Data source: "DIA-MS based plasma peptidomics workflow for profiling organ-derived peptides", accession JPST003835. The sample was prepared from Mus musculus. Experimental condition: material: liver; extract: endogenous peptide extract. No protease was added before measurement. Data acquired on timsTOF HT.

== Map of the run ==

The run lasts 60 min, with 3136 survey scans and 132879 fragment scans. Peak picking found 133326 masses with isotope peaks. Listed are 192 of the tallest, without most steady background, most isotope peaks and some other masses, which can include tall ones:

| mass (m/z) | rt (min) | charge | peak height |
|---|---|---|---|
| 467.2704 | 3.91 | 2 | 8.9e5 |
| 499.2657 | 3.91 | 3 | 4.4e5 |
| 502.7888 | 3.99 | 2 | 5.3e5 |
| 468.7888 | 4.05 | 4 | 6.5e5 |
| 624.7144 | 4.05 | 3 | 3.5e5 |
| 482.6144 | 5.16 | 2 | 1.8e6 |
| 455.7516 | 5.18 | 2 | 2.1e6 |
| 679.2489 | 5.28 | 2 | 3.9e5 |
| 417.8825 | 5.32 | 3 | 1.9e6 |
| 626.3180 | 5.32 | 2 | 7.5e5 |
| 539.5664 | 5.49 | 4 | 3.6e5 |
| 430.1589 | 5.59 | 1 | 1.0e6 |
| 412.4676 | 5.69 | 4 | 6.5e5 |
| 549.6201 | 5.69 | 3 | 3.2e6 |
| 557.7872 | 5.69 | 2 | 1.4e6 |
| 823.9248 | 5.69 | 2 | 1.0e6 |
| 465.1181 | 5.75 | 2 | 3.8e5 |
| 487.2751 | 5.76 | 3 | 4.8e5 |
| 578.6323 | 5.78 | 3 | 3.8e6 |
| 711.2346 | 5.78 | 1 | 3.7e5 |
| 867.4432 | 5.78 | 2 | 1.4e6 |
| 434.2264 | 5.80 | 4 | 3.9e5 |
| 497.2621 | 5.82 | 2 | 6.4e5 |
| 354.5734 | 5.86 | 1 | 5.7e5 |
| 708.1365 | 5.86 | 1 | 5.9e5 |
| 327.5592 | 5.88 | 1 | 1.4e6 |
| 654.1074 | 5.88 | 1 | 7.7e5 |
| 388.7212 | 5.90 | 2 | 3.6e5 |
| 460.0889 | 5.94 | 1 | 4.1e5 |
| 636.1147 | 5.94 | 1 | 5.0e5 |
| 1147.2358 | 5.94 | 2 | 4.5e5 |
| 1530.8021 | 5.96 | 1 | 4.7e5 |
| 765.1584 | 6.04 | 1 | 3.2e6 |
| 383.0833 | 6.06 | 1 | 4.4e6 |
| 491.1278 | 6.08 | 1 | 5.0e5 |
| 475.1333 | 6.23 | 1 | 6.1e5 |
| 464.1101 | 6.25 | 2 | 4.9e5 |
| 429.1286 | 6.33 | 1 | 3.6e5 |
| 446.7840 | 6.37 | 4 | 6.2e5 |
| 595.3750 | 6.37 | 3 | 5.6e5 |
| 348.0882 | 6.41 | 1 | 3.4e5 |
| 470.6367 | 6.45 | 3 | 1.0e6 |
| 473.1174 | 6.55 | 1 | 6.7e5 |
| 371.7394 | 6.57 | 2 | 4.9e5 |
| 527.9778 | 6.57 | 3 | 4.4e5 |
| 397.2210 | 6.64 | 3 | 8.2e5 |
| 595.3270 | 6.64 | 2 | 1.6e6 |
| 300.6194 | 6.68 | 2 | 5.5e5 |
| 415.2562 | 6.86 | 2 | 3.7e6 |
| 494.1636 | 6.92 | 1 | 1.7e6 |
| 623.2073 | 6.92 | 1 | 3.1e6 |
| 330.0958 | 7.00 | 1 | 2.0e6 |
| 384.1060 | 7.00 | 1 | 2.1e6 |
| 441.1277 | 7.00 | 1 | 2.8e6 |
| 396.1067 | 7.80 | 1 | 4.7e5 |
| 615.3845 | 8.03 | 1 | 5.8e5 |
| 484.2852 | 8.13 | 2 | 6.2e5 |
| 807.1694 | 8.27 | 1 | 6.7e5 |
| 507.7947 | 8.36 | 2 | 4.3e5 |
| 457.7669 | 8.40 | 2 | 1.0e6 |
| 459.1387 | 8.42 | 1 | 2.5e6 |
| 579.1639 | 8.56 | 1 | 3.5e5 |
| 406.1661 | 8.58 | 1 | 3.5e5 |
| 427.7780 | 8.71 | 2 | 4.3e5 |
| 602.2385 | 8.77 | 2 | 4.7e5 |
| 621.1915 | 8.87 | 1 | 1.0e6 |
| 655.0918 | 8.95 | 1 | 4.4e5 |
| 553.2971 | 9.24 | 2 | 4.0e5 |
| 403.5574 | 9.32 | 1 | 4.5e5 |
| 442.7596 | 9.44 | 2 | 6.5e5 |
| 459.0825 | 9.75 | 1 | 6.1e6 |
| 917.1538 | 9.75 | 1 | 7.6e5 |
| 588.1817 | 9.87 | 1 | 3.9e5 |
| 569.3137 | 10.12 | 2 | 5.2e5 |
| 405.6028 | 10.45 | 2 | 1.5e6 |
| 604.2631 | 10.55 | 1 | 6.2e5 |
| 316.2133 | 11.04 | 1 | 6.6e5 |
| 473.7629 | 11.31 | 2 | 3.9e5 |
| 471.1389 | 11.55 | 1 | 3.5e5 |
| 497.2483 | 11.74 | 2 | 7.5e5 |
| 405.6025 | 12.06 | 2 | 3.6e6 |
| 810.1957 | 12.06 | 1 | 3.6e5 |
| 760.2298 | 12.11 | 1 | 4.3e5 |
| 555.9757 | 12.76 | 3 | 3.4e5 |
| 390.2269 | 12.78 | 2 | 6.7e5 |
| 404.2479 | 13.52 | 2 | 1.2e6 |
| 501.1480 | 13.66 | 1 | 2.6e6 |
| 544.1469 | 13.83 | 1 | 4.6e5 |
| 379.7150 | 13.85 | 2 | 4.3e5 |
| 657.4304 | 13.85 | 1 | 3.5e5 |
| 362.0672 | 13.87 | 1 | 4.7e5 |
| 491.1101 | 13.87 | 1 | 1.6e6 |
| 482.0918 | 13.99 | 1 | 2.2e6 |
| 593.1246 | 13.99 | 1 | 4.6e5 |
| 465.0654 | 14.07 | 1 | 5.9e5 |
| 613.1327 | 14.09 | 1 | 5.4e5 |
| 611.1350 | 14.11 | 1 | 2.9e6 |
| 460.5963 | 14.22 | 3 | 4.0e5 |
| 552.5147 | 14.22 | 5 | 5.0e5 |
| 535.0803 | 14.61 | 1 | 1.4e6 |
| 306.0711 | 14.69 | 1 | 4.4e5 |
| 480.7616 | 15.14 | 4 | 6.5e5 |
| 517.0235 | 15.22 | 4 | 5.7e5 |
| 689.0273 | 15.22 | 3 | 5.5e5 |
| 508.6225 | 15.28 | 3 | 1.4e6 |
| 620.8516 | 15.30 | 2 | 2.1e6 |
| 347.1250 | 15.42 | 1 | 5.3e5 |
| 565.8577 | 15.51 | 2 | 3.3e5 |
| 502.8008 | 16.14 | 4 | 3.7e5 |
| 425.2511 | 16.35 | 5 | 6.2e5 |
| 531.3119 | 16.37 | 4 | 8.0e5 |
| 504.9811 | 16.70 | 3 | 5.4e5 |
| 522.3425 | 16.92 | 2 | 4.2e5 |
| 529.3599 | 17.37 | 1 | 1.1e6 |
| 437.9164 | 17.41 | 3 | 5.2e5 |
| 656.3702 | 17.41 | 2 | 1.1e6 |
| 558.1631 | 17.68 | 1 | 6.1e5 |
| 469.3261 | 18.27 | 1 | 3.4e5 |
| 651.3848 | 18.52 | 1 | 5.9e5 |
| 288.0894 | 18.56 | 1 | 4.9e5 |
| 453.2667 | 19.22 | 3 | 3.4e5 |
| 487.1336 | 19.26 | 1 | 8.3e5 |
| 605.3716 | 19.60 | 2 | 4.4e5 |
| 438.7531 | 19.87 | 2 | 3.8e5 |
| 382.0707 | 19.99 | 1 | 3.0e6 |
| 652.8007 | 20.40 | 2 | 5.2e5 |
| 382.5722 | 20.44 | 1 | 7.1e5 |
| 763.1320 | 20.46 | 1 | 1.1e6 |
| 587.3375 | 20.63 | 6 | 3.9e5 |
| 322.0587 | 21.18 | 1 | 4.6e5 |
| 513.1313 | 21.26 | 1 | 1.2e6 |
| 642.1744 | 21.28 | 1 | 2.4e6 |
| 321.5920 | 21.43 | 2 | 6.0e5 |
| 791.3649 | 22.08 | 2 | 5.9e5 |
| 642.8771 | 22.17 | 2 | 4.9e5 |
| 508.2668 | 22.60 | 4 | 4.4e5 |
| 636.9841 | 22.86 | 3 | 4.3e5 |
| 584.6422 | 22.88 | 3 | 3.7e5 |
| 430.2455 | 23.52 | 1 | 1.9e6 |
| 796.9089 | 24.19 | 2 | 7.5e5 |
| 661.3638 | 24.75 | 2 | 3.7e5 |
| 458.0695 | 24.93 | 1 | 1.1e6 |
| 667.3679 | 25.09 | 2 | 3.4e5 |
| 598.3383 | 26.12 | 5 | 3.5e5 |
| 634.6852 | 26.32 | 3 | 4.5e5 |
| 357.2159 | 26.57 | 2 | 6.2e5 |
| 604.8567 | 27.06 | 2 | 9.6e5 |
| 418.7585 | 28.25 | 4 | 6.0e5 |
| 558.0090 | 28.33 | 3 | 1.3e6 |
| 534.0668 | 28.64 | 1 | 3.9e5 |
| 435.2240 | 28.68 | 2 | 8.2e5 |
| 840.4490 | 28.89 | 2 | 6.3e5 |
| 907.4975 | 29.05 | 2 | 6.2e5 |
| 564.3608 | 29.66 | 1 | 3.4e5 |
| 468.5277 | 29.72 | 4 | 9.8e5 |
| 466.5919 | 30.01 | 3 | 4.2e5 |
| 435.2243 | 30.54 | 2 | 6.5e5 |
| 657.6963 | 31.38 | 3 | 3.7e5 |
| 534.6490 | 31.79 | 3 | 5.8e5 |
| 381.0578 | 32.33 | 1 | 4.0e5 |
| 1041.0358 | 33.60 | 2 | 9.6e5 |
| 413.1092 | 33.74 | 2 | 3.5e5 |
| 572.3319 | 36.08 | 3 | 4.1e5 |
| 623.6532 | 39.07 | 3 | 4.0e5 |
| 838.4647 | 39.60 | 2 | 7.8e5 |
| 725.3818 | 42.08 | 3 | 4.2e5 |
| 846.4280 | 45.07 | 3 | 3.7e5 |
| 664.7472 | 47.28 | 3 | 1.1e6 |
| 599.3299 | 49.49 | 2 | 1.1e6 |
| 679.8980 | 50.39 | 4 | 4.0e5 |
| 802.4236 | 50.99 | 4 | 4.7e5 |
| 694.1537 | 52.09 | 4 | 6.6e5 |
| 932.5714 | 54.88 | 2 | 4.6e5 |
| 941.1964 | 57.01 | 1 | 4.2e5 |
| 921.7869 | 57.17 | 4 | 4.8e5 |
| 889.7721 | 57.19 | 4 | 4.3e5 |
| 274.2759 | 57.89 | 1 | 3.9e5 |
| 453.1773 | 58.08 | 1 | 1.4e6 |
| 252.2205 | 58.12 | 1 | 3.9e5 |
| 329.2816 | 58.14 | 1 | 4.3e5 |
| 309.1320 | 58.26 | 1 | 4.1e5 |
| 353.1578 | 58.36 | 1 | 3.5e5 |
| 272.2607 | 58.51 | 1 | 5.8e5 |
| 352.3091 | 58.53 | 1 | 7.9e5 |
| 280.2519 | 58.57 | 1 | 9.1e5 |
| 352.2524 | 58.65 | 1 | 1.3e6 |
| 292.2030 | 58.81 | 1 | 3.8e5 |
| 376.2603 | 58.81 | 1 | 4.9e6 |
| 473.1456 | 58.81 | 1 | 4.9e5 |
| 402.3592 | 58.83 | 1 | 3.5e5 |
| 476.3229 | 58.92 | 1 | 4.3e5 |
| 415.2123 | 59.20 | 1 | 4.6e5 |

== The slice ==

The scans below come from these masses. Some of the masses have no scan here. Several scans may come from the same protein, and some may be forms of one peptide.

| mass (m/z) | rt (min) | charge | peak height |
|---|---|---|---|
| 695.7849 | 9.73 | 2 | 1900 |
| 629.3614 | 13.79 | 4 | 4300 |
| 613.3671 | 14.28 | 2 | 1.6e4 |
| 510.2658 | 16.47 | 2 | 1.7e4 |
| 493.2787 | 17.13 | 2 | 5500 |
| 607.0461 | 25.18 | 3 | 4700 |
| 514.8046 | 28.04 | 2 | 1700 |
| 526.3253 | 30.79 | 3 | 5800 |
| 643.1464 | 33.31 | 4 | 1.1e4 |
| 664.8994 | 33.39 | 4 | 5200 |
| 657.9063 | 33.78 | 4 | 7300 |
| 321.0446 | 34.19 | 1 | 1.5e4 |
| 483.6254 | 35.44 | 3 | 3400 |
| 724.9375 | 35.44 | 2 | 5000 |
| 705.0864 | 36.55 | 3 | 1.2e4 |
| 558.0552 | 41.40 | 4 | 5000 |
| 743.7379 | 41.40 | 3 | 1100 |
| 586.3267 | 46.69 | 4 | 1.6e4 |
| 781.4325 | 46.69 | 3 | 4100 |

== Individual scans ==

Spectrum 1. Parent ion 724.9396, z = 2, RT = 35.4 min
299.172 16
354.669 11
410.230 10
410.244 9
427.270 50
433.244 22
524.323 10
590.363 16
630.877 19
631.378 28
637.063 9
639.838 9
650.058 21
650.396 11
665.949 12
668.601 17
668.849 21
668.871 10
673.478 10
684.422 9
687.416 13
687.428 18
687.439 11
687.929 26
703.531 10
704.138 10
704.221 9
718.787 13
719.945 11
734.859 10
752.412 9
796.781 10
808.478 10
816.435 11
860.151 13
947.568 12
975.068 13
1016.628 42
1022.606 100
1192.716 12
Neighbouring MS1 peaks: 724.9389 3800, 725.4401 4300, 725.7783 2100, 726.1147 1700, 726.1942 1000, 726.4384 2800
Match: KQGIPGPKPLPFLG - 90%
Source protein: Cytochrome P450 3A11 (Cyp3a11, Q64459) (or a close relative)
Identified fragments:
299.172 16 QGI internal
354.669 11 ?
410.230 10 ?
410.244 9 b4-NH3
427.270 50 b4
433.244 22 y4
524.323 10 b5
590.363 16 ?
630.877 19 b12++
631.378 28 b12++ isotope
637.063 9 ?
639.838 9 ?
650.058 21 ?
650.396 11 ?
665.949 12 ?
668.601 17 ?
668.849 21 ?
668.871 10 ?
673.478 10 ?
684.422 9 ?
687.416 13 b13++
687.428 18 ?
687.439 11 ?
687.929 26 ?
703.531 10 ?
704.138 10 ?
704.221 9 ?
718.787 13 ?
719.945 11 ?
734.859 10 ?
752.412 9 ?
796.781 10 ?
808.478 10 ?
816.435 11 ?
860.151 13 ?
947.568 12 ?
975.068 13 ?
1016.628 42 b10
1022.606 100 y10
1192.716 12 y12

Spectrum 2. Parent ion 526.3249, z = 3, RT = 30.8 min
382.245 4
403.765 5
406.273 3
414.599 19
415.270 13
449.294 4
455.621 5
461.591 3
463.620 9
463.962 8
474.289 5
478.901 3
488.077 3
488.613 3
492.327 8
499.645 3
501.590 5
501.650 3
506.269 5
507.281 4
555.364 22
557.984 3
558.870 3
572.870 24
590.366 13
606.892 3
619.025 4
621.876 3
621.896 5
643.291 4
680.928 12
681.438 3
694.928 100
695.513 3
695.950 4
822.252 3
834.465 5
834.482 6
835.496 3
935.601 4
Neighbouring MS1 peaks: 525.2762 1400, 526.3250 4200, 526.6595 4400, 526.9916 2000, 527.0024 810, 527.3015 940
Match: KKQGIPGPKPLPFLG - 60%
Source protein: Cytochrome P450 3A11 (Cyp3a11, Q64459) (or a close relative), if the peptide is right
Identified fragments:
382.245 4 ?
403.765 5 ?
406.273 3 ?
414.599 19 ?
415.270 13 ?
449.294 4 ?
455.621 5 ?
461.591 3 ?
463.620 9 ?
463.962 8 ?
474.289 5 ?
478.901 3 ?
488.077 3 ?
488.613 3 ?
492.327 8 ?
499.645 3 ?
501.590 5 ?
501.650 3 ?
506.269 5 ?
507.281 4 ?
555.364 22 b5
557.984 3 ?
558.870 3 ?
572.870 24 b11++
590.366 13 PGPKPL internal
606.892 3 ?
619.025 4 ?
621.876 3 ?
621.896 5 ?
643.291 4 ?
680.928 12 ?
681.438 3 ?
694.928 100 b13++
695.513 3 ?
695.950 4 ?
822.252 3 ?
834.465 5 ?
834.482 6 ?
835.496 3 ?
935.601 4 ?

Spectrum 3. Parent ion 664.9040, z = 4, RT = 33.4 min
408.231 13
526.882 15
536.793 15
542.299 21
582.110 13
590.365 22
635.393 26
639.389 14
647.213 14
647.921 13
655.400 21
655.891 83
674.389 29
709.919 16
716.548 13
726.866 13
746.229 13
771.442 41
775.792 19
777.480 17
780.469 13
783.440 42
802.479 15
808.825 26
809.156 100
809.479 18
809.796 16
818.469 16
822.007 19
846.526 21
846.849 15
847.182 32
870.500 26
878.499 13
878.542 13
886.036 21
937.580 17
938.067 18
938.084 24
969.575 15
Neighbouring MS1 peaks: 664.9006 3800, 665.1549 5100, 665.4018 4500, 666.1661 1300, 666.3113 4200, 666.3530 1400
Match: SRQGLLQPEKPIVLKVVPRDAVIT - 45%; alternatively SRQGILQPEKPIVLKVVPRDAVIT - 45%
Mass alone cannot separate the I and L versions.
Source protein: Cytochrome P450 3A11 (Cyp3a11, Q64459)
Identified fragments under the best match:
408.231 13 ?
526.882 15 ?
536.793 15 ?
542.299 21 b5
582.110 13 ?
590.365 22 ?
635.393 26 ?
639.389 14 ?
647.213 14 ?
647.921 13 ?
655.400 21 b6
655.891 83 ?
674.389 29 y6
709.919 16 ?
716.548 13 ?
726.866 13 ?
746.229 13 ?
771.442 41 y7
775.792 19 b21+++
777.480 17 ?
780.469 13 b14++
783.440 42 b7
802.479 15 ?
808.825 26 b22+++
809.156 100 ?
809.479 18 ?
809.796 16 ?
818.469 16 ?
822.007 19 ?
846.526 21 b23+++
846.849 15 ?
847.182 32 ?
870.500 26 y8
878.499 13 ?
878.542 13 ?
886.036 21 ?
937.580 17 y17++
938.067 18 ?
938.084 24 y17++ isotope
969.575 15 y9

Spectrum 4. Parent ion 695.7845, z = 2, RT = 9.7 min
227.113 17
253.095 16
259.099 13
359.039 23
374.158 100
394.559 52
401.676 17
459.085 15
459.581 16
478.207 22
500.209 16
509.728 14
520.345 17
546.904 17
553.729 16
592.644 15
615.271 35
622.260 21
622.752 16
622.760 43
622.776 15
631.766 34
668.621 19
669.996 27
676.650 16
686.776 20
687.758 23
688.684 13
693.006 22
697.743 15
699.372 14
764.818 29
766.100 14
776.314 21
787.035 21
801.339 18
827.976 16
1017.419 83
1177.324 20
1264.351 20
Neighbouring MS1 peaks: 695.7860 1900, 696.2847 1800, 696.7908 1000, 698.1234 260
Match: HDPQHWSEPEE - 90%
Source protein: Cytochrome P450 3A11 (Cyp3a11, Q64459)
Identified fragments:
227.113 17 ?
253.095 16 b2
259.099 13 ?
359.039 23 ?
374.158 100 y3
394.559 52 ?
401.676 17 ?
459.085 15 ?
459.581 16 ?
478.207 22 b4
500.209 16 b8-H2O++
509.728 14 ?
520.345 17 ?
546.904 17 ?
553.729 16 ?
592.644 15 ?
615.271 35 b5
622.260 21 b10++
622.752 16 ?
622.760 43 ?
622.776 15 ?
631.766 34 ?
668.621 19 ?
669.996 27 ?
676.650 16 ?
686.776 20 precursor-H2O++
687.758 23 ?
688.684 13 ?
693.006 22 ?
697.743 15 ?
699.372 14 ?
764.818 29 ?
766.100 14 ?
776.314 21 y6
787.035 21 ?
801.339 18 b6
827.976 16 ?
1017.419 83 b8
1177.324 20 ?
1264.351 20 ?

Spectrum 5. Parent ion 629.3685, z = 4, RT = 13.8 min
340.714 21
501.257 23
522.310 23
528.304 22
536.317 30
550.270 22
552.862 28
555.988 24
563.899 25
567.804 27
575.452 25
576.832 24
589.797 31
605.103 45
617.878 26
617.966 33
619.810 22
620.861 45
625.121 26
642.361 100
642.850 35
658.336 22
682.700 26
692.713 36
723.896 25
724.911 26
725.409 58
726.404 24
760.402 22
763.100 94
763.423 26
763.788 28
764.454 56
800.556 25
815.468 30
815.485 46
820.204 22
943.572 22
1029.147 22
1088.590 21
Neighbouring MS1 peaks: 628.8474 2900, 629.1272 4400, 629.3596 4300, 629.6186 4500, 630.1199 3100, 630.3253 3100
Match: VKIVTVKTQAYPDQKPGTSGLRK - 90%
Source protein: Phosphoglucomutase-1 (Pgm1, Q9D0F9)
Identified fragments:
340.714 21 ?
501.257 23 ?
522.310 23 ?
528.304 22 ?
536.317 30 y10++
550.270 22 ?
552.862 28 ?
555.988 24 ?
563.899 25 ?
567.804 27 ?
575.452 25 ?
576.832 24 ?
589.797 31 ?
605.103 45 ?
617.878 26 ?
617.966 33 ?
619.810 22 ?
620.861 45 ?
625.121 26 precursor-NH3++++
642.361 100 y12++
642.850 35 ?
658.336 22 ?
682.700 26 ?
692.713 36 ?
723.896 25 y13++
724.911 26 ?
725.409 58 y20+++
726.404 24 ?
760.402 22 ?
763.100 94 y21+++
763.423 26 ?
763.788 28 ?
764.454 56 ?
800.556 25 ?
815.468 30 y8
815.485 46 ?
820.204 22 ?
943.572 22 y9
1029.147 22 ?
1088.590 21 ?

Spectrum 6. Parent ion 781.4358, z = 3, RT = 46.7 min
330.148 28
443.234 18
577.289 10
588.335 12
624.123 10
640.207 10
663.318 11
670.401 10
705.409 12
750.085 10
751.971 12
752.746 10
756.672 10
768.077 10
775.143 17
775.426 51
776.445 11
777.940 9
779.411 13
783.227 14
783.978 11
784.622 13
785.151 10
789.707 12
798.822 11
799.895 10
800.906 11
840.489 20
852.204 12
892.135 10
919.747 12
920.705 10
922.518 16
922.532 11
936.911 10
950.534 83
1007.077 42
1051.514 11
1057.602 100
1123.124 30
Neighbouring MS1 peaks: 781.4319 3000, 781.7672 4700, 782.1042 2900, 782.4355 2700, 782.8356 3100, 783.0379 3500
Match: PMTLGYWNTRGLTHSIRLLL - 90%
Source protein: Glutathione S-transferase Mu 3 (Gstm3, P19639)
Identified fragments:
330.148 28 b3
443.234 18 b4
577.289 10 ?
588.335 12 ?
624.123 10 ?
640.207 10 ?
663.318 11 b6
670.401 10 ?
705.409 12 ?
750.085 10 ?
751.971 12 ?
752.746 10 ?
756.672 10 ?
768.077 10 ?
775.143 17 ?
775.426 51 precursor-H2O+++
776.445 11 ?
777.940 9 ?
779.411 13 ?
783.227 14 ?
783.978 11 ?
784.622 13 ?
785.151 10 ?
789.707 12 ?
798.822 11 ?
799.895 10 ?
800.906 11 ?
840.489 20 y14++
852.204 12 ?
892.135 10 ?
919.747 12 ?
920.705 10 ?
922.518 16 ?
922.532 11 ?
936.911 10 ?
950.534 83 y16++
1007.077 42 y17++
1051.514 11 ?
1057.602 100 y18++
1123.124 30 y19++

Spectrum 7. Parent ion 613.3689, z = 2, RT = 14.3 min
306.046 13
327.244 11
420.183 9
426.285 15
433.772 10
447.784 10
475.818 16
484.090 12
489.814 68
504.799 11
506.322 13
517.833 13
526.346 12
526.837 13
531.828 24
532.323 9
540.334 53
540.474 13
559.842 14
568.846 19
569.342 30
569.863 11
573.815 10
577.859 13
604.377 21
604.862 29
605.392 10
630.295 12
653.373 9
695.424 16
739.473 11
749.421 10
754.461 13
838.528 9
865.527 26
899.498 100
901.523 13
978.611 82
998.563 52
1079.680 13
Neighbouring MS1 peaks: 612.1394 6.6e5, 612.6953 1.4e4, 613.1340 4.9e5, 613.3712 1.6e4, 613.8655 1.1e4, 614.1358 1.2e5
Match: KVVPRDAVITGA - 99%
Source protein: Cytochrome P450 3A11 (Cyp3a11, Q64459) (or a close relative)
Identified fragments:
306.046 13 ?
327.244 11 b3
420.183 9 ?
426.285 15 ?
433.772 10 ?
447.784 10 ?
475.818 16 ?
484.090 12 ?
489.814 68 b9++
504.799 11 ?
506.322 13 ?
517.833 13 ?
526.346 12 ?
526.837 13 ?
531.828 24 b10-NH3++
532.323 9 ?
540.334 53 b10++
540.474 13 ?
559.842 14 b11-H2O++
568.846 19 b11++
569.342 30 ?
569.863 11 ?
573.815 10 ?
577.859 13 ?
604.377 21 ?
604.862 29 precursor-NH3++
605.392 10 ?
630.295 12 ?
653.373 9 ?
695.424 16 b6
739.473 11 ?
749.421 10 ?
754.461 13 ?
838.528 9 ?
865.527 26 b8
899.498 100 y9
901.523 13 ?
978.611 82 b9
998.563 52 y10
1079.680 13 ?

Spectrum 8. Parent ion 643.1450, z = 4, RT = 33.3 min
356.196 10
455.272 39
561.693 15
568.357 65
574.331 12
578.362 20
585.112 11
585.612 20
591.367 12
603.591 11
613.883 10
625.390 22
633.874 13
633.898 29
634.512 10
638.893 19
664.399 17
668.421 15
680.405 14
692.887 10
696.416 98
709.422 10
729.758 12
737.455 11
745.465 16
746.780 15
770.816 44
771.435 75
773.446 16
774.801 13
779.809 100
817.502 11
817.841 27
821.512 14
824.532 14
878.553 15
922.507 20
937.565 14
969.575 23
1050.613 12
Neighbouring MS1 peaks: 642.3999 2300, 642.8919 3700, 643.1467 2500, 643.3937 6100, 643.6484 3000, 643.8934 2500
Match: RQGLLQPEKPIVLKVVPRDAVIT - 50%; alternatively RQGILQPEKPIVLKVVPRDAVIT - 50%
Mass alone cannot separate the I and L versions.
Source protein: Cytochrome P450 3A11 (Cyp3a11, Q64459)
Identified fragments under the best match:
356.196 10 ?
455.272 39 b4
561.693 15 ?
568.357 65 b5
574.331 12 b10++
578.362 20 ?
585.112 11 ?
585.612 20 ?
591.367 12 ?
603.591 11 ?
613.883 10 ?
625.390 22 y17+++
633.874 13 ?
633.898 29 ?
634.512 10 ?
638.893 19 precursor-NH3++++
664.399 17 PEKPIV internal
668.421 15 a6
680.405 14 b12++
692.887 10 ?
696.416 98 b6
709.422 10 ?
729.758 12 ?
737.455 11 ?
745.465 16 ?
746.780 15 b20+++
770.816 44 ?
771.435 75 y7
773.446 16 ?
774.801 13 ?
779.809 100 b21+++
817.502 11 b22+++
817.841 27 b22+++ isotope
821.512 14 ?
824.532 14 y15++
878.553 15 ?
922.507 20 b8
937.565 14 y17++
969.575 23 y9
1050.613 12 b9

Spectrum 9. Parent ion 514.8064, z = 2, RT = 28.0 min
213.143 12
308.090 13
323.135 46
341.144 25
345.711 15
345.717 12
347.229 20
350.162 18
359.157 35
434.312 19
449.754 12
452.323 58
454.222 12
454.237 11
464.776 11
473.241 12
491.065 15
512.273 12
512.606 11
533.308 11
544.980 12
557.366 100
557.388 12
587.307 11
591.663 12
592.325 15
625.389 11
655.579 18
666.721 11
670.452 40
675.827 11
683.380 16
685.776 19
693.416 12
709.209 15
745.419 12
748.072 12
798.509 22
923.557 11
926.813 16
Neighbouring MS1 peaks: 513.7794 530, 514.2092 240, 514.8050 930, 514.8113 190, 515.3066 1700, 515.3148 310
Match: ETQIPLKLS - 99%
Source protein: Cytochrome P450 3A11 (Cyp3a11, Q64459) (or a close relative)
Identified fragments:
213.143 12 ?
308.090 13 ?
323.135 46 ?
341.144 25 b3-H2O
345.711 15 ?
345.717 12 ?
347.229 20 y3
350.162 18 ?
359.157 35 b3
434.312 19 ?
449.754 12 ?
452.323 58 IPLK internal
454.222 12 ?
454.237 11 ?
464.776 11 ?
473.241 12 ?
491.065 15 ?
512.273 12 ?
512.606 11 ?
533.308 11 ?
544.980 12 ?
557.366 100 y5
557.388 12 ?
587.307 11 ?
591.663 12 ?
592.325 15 ?
625.389 11 ?
655.579 18 ?
666.721 11 ?
670.452 40 y6
675.827 11 ?
683.380 16 ?
685.776 19 ?
693.416 12 ?
709.209 15 ?
745.419 12 ?
748.072 12 ?
798.509 22 y7
923.557 11 b8
926.813 16 ?

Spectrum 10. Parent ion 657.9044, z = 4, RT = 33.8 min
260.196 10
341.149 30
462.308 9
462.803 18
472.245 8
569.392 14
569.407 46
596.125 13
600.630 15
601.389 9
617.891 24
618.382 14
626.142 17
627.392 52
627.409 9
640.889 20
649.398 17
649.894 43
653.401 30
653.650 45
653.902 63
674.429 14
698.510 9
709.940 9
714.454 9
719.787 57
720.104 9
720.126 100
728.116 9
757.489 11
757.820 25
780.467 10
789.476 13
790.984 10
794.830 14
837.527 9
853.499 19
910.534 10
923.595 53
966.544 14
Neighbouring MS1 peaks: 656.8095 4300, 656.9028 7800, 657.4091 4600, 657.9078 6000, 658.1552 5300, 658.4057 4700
Match: ETQIPLKLSRQGLLQPEKPIVLK - 45%; alternatively ETQIPLKLSRQGILQPEKPIVLK - 45%
Mass alone cannot separate the I and L versions.
Source protein: Cytochrome P450 3A11 (Cyp3a11, Q64459) (or a close relative)
Identified fragments under the best match:
260.196 10 y2
341.149 30 b3-H2O
462.308 9 y8++
462.803 18 ?
472.245 8 b4
569.392 14 ?
569.407 46 y5
596.125 13 ?
600.630 15 ?
601.389 9 ?
617.891 24 ?
618.382 14 ?
626.142 17 ?
627.392 52 ?
627.409 9 ?
640.889 20 ?
649.398 17 ?
649.894 43 ?
653.401 30 precursor-H2O++++
653.650 45 precursor-NH3++++
653.902 63 precursor-NH3++++ isotope
674.429 14 ?
698.510 9 ?
709.940 9 ?
714.454 9 ?
719.787 57 y19+++
720.104 9 ?
720.126 100 y19+++ isotope
728.116 9 ?
757.489 11 y20+++
757.820 25 y20+++ isotope
780.467 10 b14-H2O++
789.476 13 b14++
790.984 10 ?
794.830 14 ?
837.527 9 ?
853.499 19 b15++
910.534 10 ?
923.595 53 y8
966.544 14 b17++

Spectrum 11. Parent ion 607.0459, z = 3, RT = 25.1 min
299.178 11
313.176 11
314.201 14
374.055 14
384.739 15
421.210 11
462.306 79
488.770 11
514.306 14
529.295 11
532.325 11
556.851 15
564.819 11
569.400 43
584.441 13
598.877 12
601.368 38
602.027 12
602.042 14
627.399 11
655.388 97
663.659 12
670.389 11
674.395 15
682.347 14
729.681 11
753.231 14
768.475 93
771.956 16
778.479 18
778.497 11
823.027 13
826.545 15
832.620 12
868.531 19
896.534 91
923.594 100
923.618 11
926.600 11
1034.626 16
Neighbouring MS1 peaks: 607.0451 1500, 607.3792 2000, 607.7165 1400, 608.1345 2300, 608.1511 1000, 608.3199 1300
Match: LSRQGLLQPEKPIVLK - 45%; alternatively LSRQGILQPEKPIVLK - 45%
Mass alone cannot separate the I and L versions.
Source protein: Cytochrome P450 3A11 (Cyp3a11, Q64459) (or a close relative)
Identified fragments under the best match:
299.178 11 ?
313.176 11 ?
314.201 14 ?
374.055 14 ?
384.739 15 b7++
421.210 11 ?
462.306 79 y8++
488.770 11 ?
514.306 14 ?
529.295 11 ?
532.325 11 ?
556.851 15 ?
564.819 11 ?
569.400 43 y5
584.441 13 ?
598.877 12 ?
601.368 38 precursor-NH3+++
602.027 12 ?
602.042 14 ?
627.399 11 a6
655.388 97 b6
663.659 12 ?
670.389 11 ?
674.395 15 b12++
682.347 14 ?
729.681 11 ?
753.231 14 ?
768.475 93 b7
771.956 16 b14-NH3++
778.479 18 ?
778.497 11 ?
823.027 13 ?
826.545 15 y7
832.620 12 ?
868.531 19 ?
896.534 91 b8
923.594 100 y8
923.618 11 ?
926.600 11 ?
1034.626 16 y9-NH3

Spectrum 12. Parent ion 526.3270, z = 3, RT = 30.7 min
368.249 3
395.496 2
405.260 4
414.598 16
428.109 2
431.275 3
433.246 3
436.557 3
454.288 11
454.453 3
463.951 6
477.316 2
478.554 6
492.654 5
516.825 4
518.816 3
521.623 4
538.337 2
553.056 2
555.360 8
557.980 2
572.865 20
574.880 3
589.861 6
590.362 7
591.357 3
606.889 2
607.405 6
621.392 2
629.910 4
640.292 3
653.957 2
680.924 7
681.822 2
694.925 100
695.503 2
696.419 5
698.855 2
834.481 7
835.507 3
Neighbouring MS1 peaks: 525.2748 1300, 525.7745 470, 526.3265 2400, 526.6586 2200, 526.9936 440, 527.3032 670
Against scan 1, the neutral mass is about 128.09 Da heavier. The peaks in common include scan 1's y4. Shifted by that mass, divided by the ion's charge: scan 1's b4 to 555.36 (b5 here), b12++ to 694.93 (b13++ here).
Match: KKQGIPGPKPLPFLG - 90%
Source protein: Cytochrome P450 3A11 (Cyp3a11, Q64459) (or a close relative)
Identified fragments:
368.249 3 ?
395.496 2 ?
405.260 4 ?
414.598 16 ?
428.109 2 ?
431.275 3 ?
433.246 3 y4
436.557 3 ?
454.288 11 ?
454.453 3 ?
463.951 6 ?
477.316 2 ?
478.554 6 ?
492.654 5 ?
516.825 4 ?
518.816 3 ?
521.623 4 ?
538.337 2 b5-NH3
553.056 2 ?
555.360 8 b5
557.980 2 ?
572.865 20 b11++
574.880 3 ?
589.861 6 ?
590.362 7 ?
591.357 3 ?
606.889 2 ?
607.405 6 ?
621.392 2 b12++
629.910 4 ?
640.292 3 ?
653.957 2 ?
680.924 7 ?
681.822 2 ?
694.925 100 b13++
695.503 2 ?
696.419 5 ?
698.855 2 ?
834.481 7 ?
835.507 3 ?

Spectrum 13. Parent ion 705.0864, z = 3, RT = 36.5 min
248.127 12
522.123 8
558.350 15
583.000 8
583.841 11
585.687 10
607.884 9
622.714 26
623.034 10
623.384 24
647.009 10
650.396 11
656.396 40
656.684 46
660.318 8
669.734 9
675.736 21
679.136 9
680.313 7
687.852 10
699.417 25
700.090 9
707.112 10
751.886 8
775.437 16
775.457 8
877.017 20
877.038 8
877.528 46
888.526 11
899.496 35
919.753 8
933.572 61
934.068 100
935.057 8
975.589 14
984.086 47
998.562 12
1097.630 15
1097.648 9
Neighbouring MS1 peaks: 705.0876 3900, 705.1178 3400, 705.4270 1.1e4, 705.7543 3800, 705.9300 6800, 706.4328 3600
Compared with scan 7, this peptide measures about 887.51 Da heavier. The peaks in common include that scan's y9 and y10. Shifted by that mass, divided by the ion's charge: that scan's b9++ to 933.57 (b17++ here), b10++ to 984.09 (b18++ here).
Match: (pyro)-QPEKPIVLKVVPRDAVITGA - 90%
Source protein: Cytochrome P450 3A11 (Cyp3a11, Q64459)
Identified fragments:
248.127 12 y3
522.123 8 ?
558.350 15 b10++
583.000 8 ?
583.841 11 ?
585.687 10 ?
607.884 9 b11++
622.714 26 ?
623.034 10 ?
623.384 24 ?
647.009 10 ?
650.396 11 ?
656.396 40 b12++
656.684 46 ?
660.318 8 ?
669.734 9 ?
675.736 21 ?
679.136 9 ?
680.313 7 ?
687.852 10 ?
699.417 25 precursor-NH3+++
700.090 9 ?
707.112 10 ?
751.886 8 ?
775.437 16 b7
775.457 8 ?
877.017 20 b16++
877.038 8 ?
877.528 46 ?
888.526 11 b8
899.496 35 y9
919.753 8 ?
933.572 61 b17++
934.068 100 b17++ isotope
935.057 8 ?
975.589 14 b18-NH3++
984.086 47 b18++
998.562 12 y10
1097.630 15 y11
1097.648 9 ?

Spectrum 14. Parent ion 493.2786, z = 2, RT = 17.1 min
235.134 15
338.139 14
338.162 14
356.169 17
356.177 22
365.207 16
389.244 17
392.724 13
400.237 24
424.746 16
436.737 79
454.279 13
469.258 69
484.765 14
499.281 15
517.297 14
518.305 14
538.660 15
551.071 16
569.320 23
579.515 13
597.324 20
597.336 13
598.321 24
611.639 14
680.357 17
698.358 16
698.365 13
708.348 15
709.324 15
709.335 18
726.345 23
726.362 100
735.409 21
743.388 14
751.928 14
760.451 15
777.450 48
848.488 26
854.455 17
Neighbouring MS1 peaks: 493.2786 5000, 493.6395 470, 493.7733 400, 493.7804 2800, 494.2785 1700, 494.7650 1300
Match: HAFIQEKI - 99%
Source protein: Serine/threonine-protein kinase PRP4 homolog (Prp4k, Q61136)
Identified fragments:
235.134 15 b4++
338.139 14 ?
338.162 14 b3-H2O
356.169 17 b3
356.177 22 ?
365.207 16 ?
389.244 17 y3
392.724 13 ?
400.237 24 ?
424.746 16 y7++
436.737 79 ?
454.279 13 ?
469.258 69 b4
484.765 14 precursor-NH3++
499.281 15 y4-H2O
517.297 14 y4
518.305 14 ?
538.660 15 ?
551.071 16 ?
569.320 23 a5
579.515 13 ?
597.324 20 b5
597.336 13 ?
598.321 24 ?
611.639 14 ?
680.357 17 ?
698.358 16 ?
698.365 13 a6
708.348 15 b6-H2O
709.324 15 ?
709.335 18 b6-NH3
726.345 23 ?
726.362 100 b6
735.409 21 ?
743.388 14 ?
751.928 14 ?
760.451 15 ?
777.450 48 y6
848.488 26 y7
854.455 17 b7

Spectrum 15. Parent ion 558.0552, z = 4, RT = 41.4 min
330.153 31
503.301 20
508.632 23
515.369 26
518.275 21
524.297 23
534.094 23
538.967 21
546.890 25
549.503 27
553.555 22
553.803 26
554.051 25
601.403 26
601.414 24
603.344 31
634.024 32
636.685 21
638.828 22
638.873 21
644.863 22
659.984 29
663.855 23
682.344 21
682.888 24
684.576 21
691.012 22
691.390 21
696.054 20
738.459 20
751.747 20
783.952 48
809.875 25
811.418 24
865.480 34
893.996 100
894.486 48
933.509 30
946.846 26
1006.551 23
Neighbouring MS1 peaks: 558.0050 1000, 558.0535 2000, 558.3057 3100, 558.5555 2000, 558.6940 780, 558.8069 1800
Against scan 6, this peptide measures about 113.09 Da lighter. The peaks in common include scan 6's b3. Shifted by that mass, divided by the ion's charge: scan 6's y14++ to 783.95 (y13++ here), y16++ to 894.00 (y15++ here).
Match: PMTLGYWNTRGLTHSIRLL - 90%
Source protein: Glutathione S-transferase Mu 3 (Gstm3, P19639)
Identified fragments:
330.153 31 b3
503.301 20 ?
508.632 23 ?
515.369 26 ?
518.275 21 ?
524.297 23 ?
534.094 23 ?
538.967 21 ?
546.890 25 ?
549.503 27 ?
553.555 22 precursor-H2O++++
553.803 26 precursor-NH3++++
554.051 25 precursor-NH3++++ isotope
601.403 26 y5
601.414 24 ?
603.344 31 ?
634.024 32 y16+++
636.685 21 ?
638.828 22 ?
638.873 21 ?
644.863 22 ?
659.984 29 ?
663.855 23 ?
682.344 21 ?
682.888 24 ?
684.576 21 ?
691.012 22 ?
691.390 21 ?
696.054 20 ?
738.459 20 y6
751.747 20 ?
783.952 48 y13++
809.875 25 ?
811.418 24 ?
865.480 34 y14++
893.996 100 y15++
894.486 48 ?
933.509 30 ?
946.846 26 ?
1006.551 23 ?

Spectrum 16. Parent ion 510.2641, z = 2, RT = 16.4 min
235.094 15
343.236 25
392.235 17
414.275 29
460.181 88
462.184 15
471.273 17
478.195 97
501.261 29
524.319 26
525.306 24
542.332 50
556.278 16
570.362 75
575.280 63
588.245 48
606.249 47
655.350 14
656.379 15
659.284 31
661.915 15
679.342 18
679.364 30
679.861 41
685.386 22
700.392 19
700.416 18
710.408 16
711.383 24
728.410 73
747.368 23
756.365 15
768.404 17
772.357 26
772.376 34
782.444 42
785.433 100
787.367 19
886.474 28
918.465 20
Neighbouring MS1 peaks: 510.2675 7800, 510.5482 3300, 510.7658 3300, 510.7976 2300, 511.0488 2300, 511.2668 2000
Match: TKIAQWGTD - 99%
Source protein: Glutathione S-transferase Mu 3 (Gstm3, P19639)
Identified fragments:
235.094 15 y2
343.236 25 b3
392.235 17 ?
414.275 29 b4
460.181 88 y4-H2O
462.184 15 ?
471.273 17 ?
478.195 97 y4
501.261 29 precursor-H2O++
524.319 26 b5-H2O
525.306 24 b5-NH3
542.332 50 b5
556.278 16 ?
570.362 75 ?
575.280 63 ?
588.245 48 y5-H2O
606.249 47 y5
655.350 14 ?
656.379 15 ?
659.284 31 y6-H2O
661.915 15 ?
679.342 18 ?
679.364 30 ?
679.861 41 ?
685.386 22 ?
700.392 19 ?
700.416 18 a6
710.408 16 b6-H2O
711.383 24 b6-NH3
728.410 73 b6
747.368 23 ?
756.365 15 ?
768.404 17 b7-NH3
772.357 26 y7-H2O
772.376 34 ?
782.444 42 ?
785.433 100 b7
787.367 19 ?
886.474 28 b8
918.465 20 y8

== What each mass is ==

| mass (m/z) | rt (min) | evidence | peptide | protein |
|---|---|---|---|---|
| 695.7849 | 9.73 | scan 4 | HDPQHWSEPEE | Cyp3a11 |
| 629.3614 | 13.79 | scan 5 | VKIVTVKTQAYPDQKPGTSGLRK | Pgm1 |
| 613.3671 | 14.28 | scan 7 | KVVPRDAVITGA | Cyp3a11 (or a close relative) |
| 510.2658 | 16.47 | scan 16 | TKIAQWGTD | Gstm3 |
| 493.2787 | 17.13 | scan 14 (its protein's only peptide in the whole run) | HAFIQEKI | Prp4k (rests on one peptide) |
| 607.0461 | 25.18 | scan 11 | LSRQGLLQPEKPIVLK (I or L uncertain) | Cyp3a11 (or a close relative) |
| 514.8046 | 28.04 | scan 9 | ETQIPLKLS | Cyp3a11 (or a close relative) |
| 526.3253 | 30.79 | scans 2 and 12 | KKQGIPGPKPLPFLG | Cyp3a11 (or a close relative) |
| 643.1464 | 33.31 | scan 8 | RQGLLQPEKPIVLKVVPRDAVIT (I or L uncertain) | Cyp3a11 |
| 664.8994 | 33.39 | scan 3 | SRQGLLQPEKPIVLKVVPRDAVIT (I or L uncertain) | Cyp3a11 |
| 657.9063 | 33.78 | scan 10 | ETQIPLKLSRQGLLQPEKPIVLK (I or L uncertain) | Cyp3a11 (or a close relative) |
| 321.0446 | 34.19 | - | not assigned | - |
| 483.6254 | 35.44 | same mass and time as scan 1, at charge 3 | KQGIPGPKPLPFLG | Cyp3a11 (or a close relative) |
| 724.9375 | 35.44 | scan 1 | KQGIPGPKPLPFLG | Cyp3a11 (or a close relative) |
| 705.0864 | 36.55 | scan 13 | (pyro)-QPEKPIVLKVVPRDAVITGA | Cyp3a11 |
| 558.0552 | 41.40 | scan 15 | PMTLGYWNTRGLTHSIRLL | Gstm3 |
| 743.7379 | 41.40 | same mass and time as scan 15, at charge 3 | PMTLGYWNTRGLTHSIRLL | Gstm3 |
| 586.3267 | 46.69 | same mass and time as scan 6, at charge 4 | PMTLGYWNTRGLTHSIRLLL | Gstm3 |
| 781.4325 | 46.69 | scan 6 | PMTLGYWNTRGLTHSIRLLL | Gstm3 |

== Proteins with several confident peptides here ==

- Scans 1, 3, 4, 7, 8, 9, 10, 11, 12 and 13: 10 peptides of Cytochrome P450 3A11 (Cyp3a11, Q64459). These scans cover residues 34-48, 404-414 and 471-504 of its 504 residues. 6 of the peptides could also come from a close relative. Scan 2 may belong here too.
- Scans 6, 15 and 16: 3 peptides of Glutathione S-transferase Mu 3 (Gstm3, P19639). These scans cover residues 2-21 and 210-218 of its 218 residues.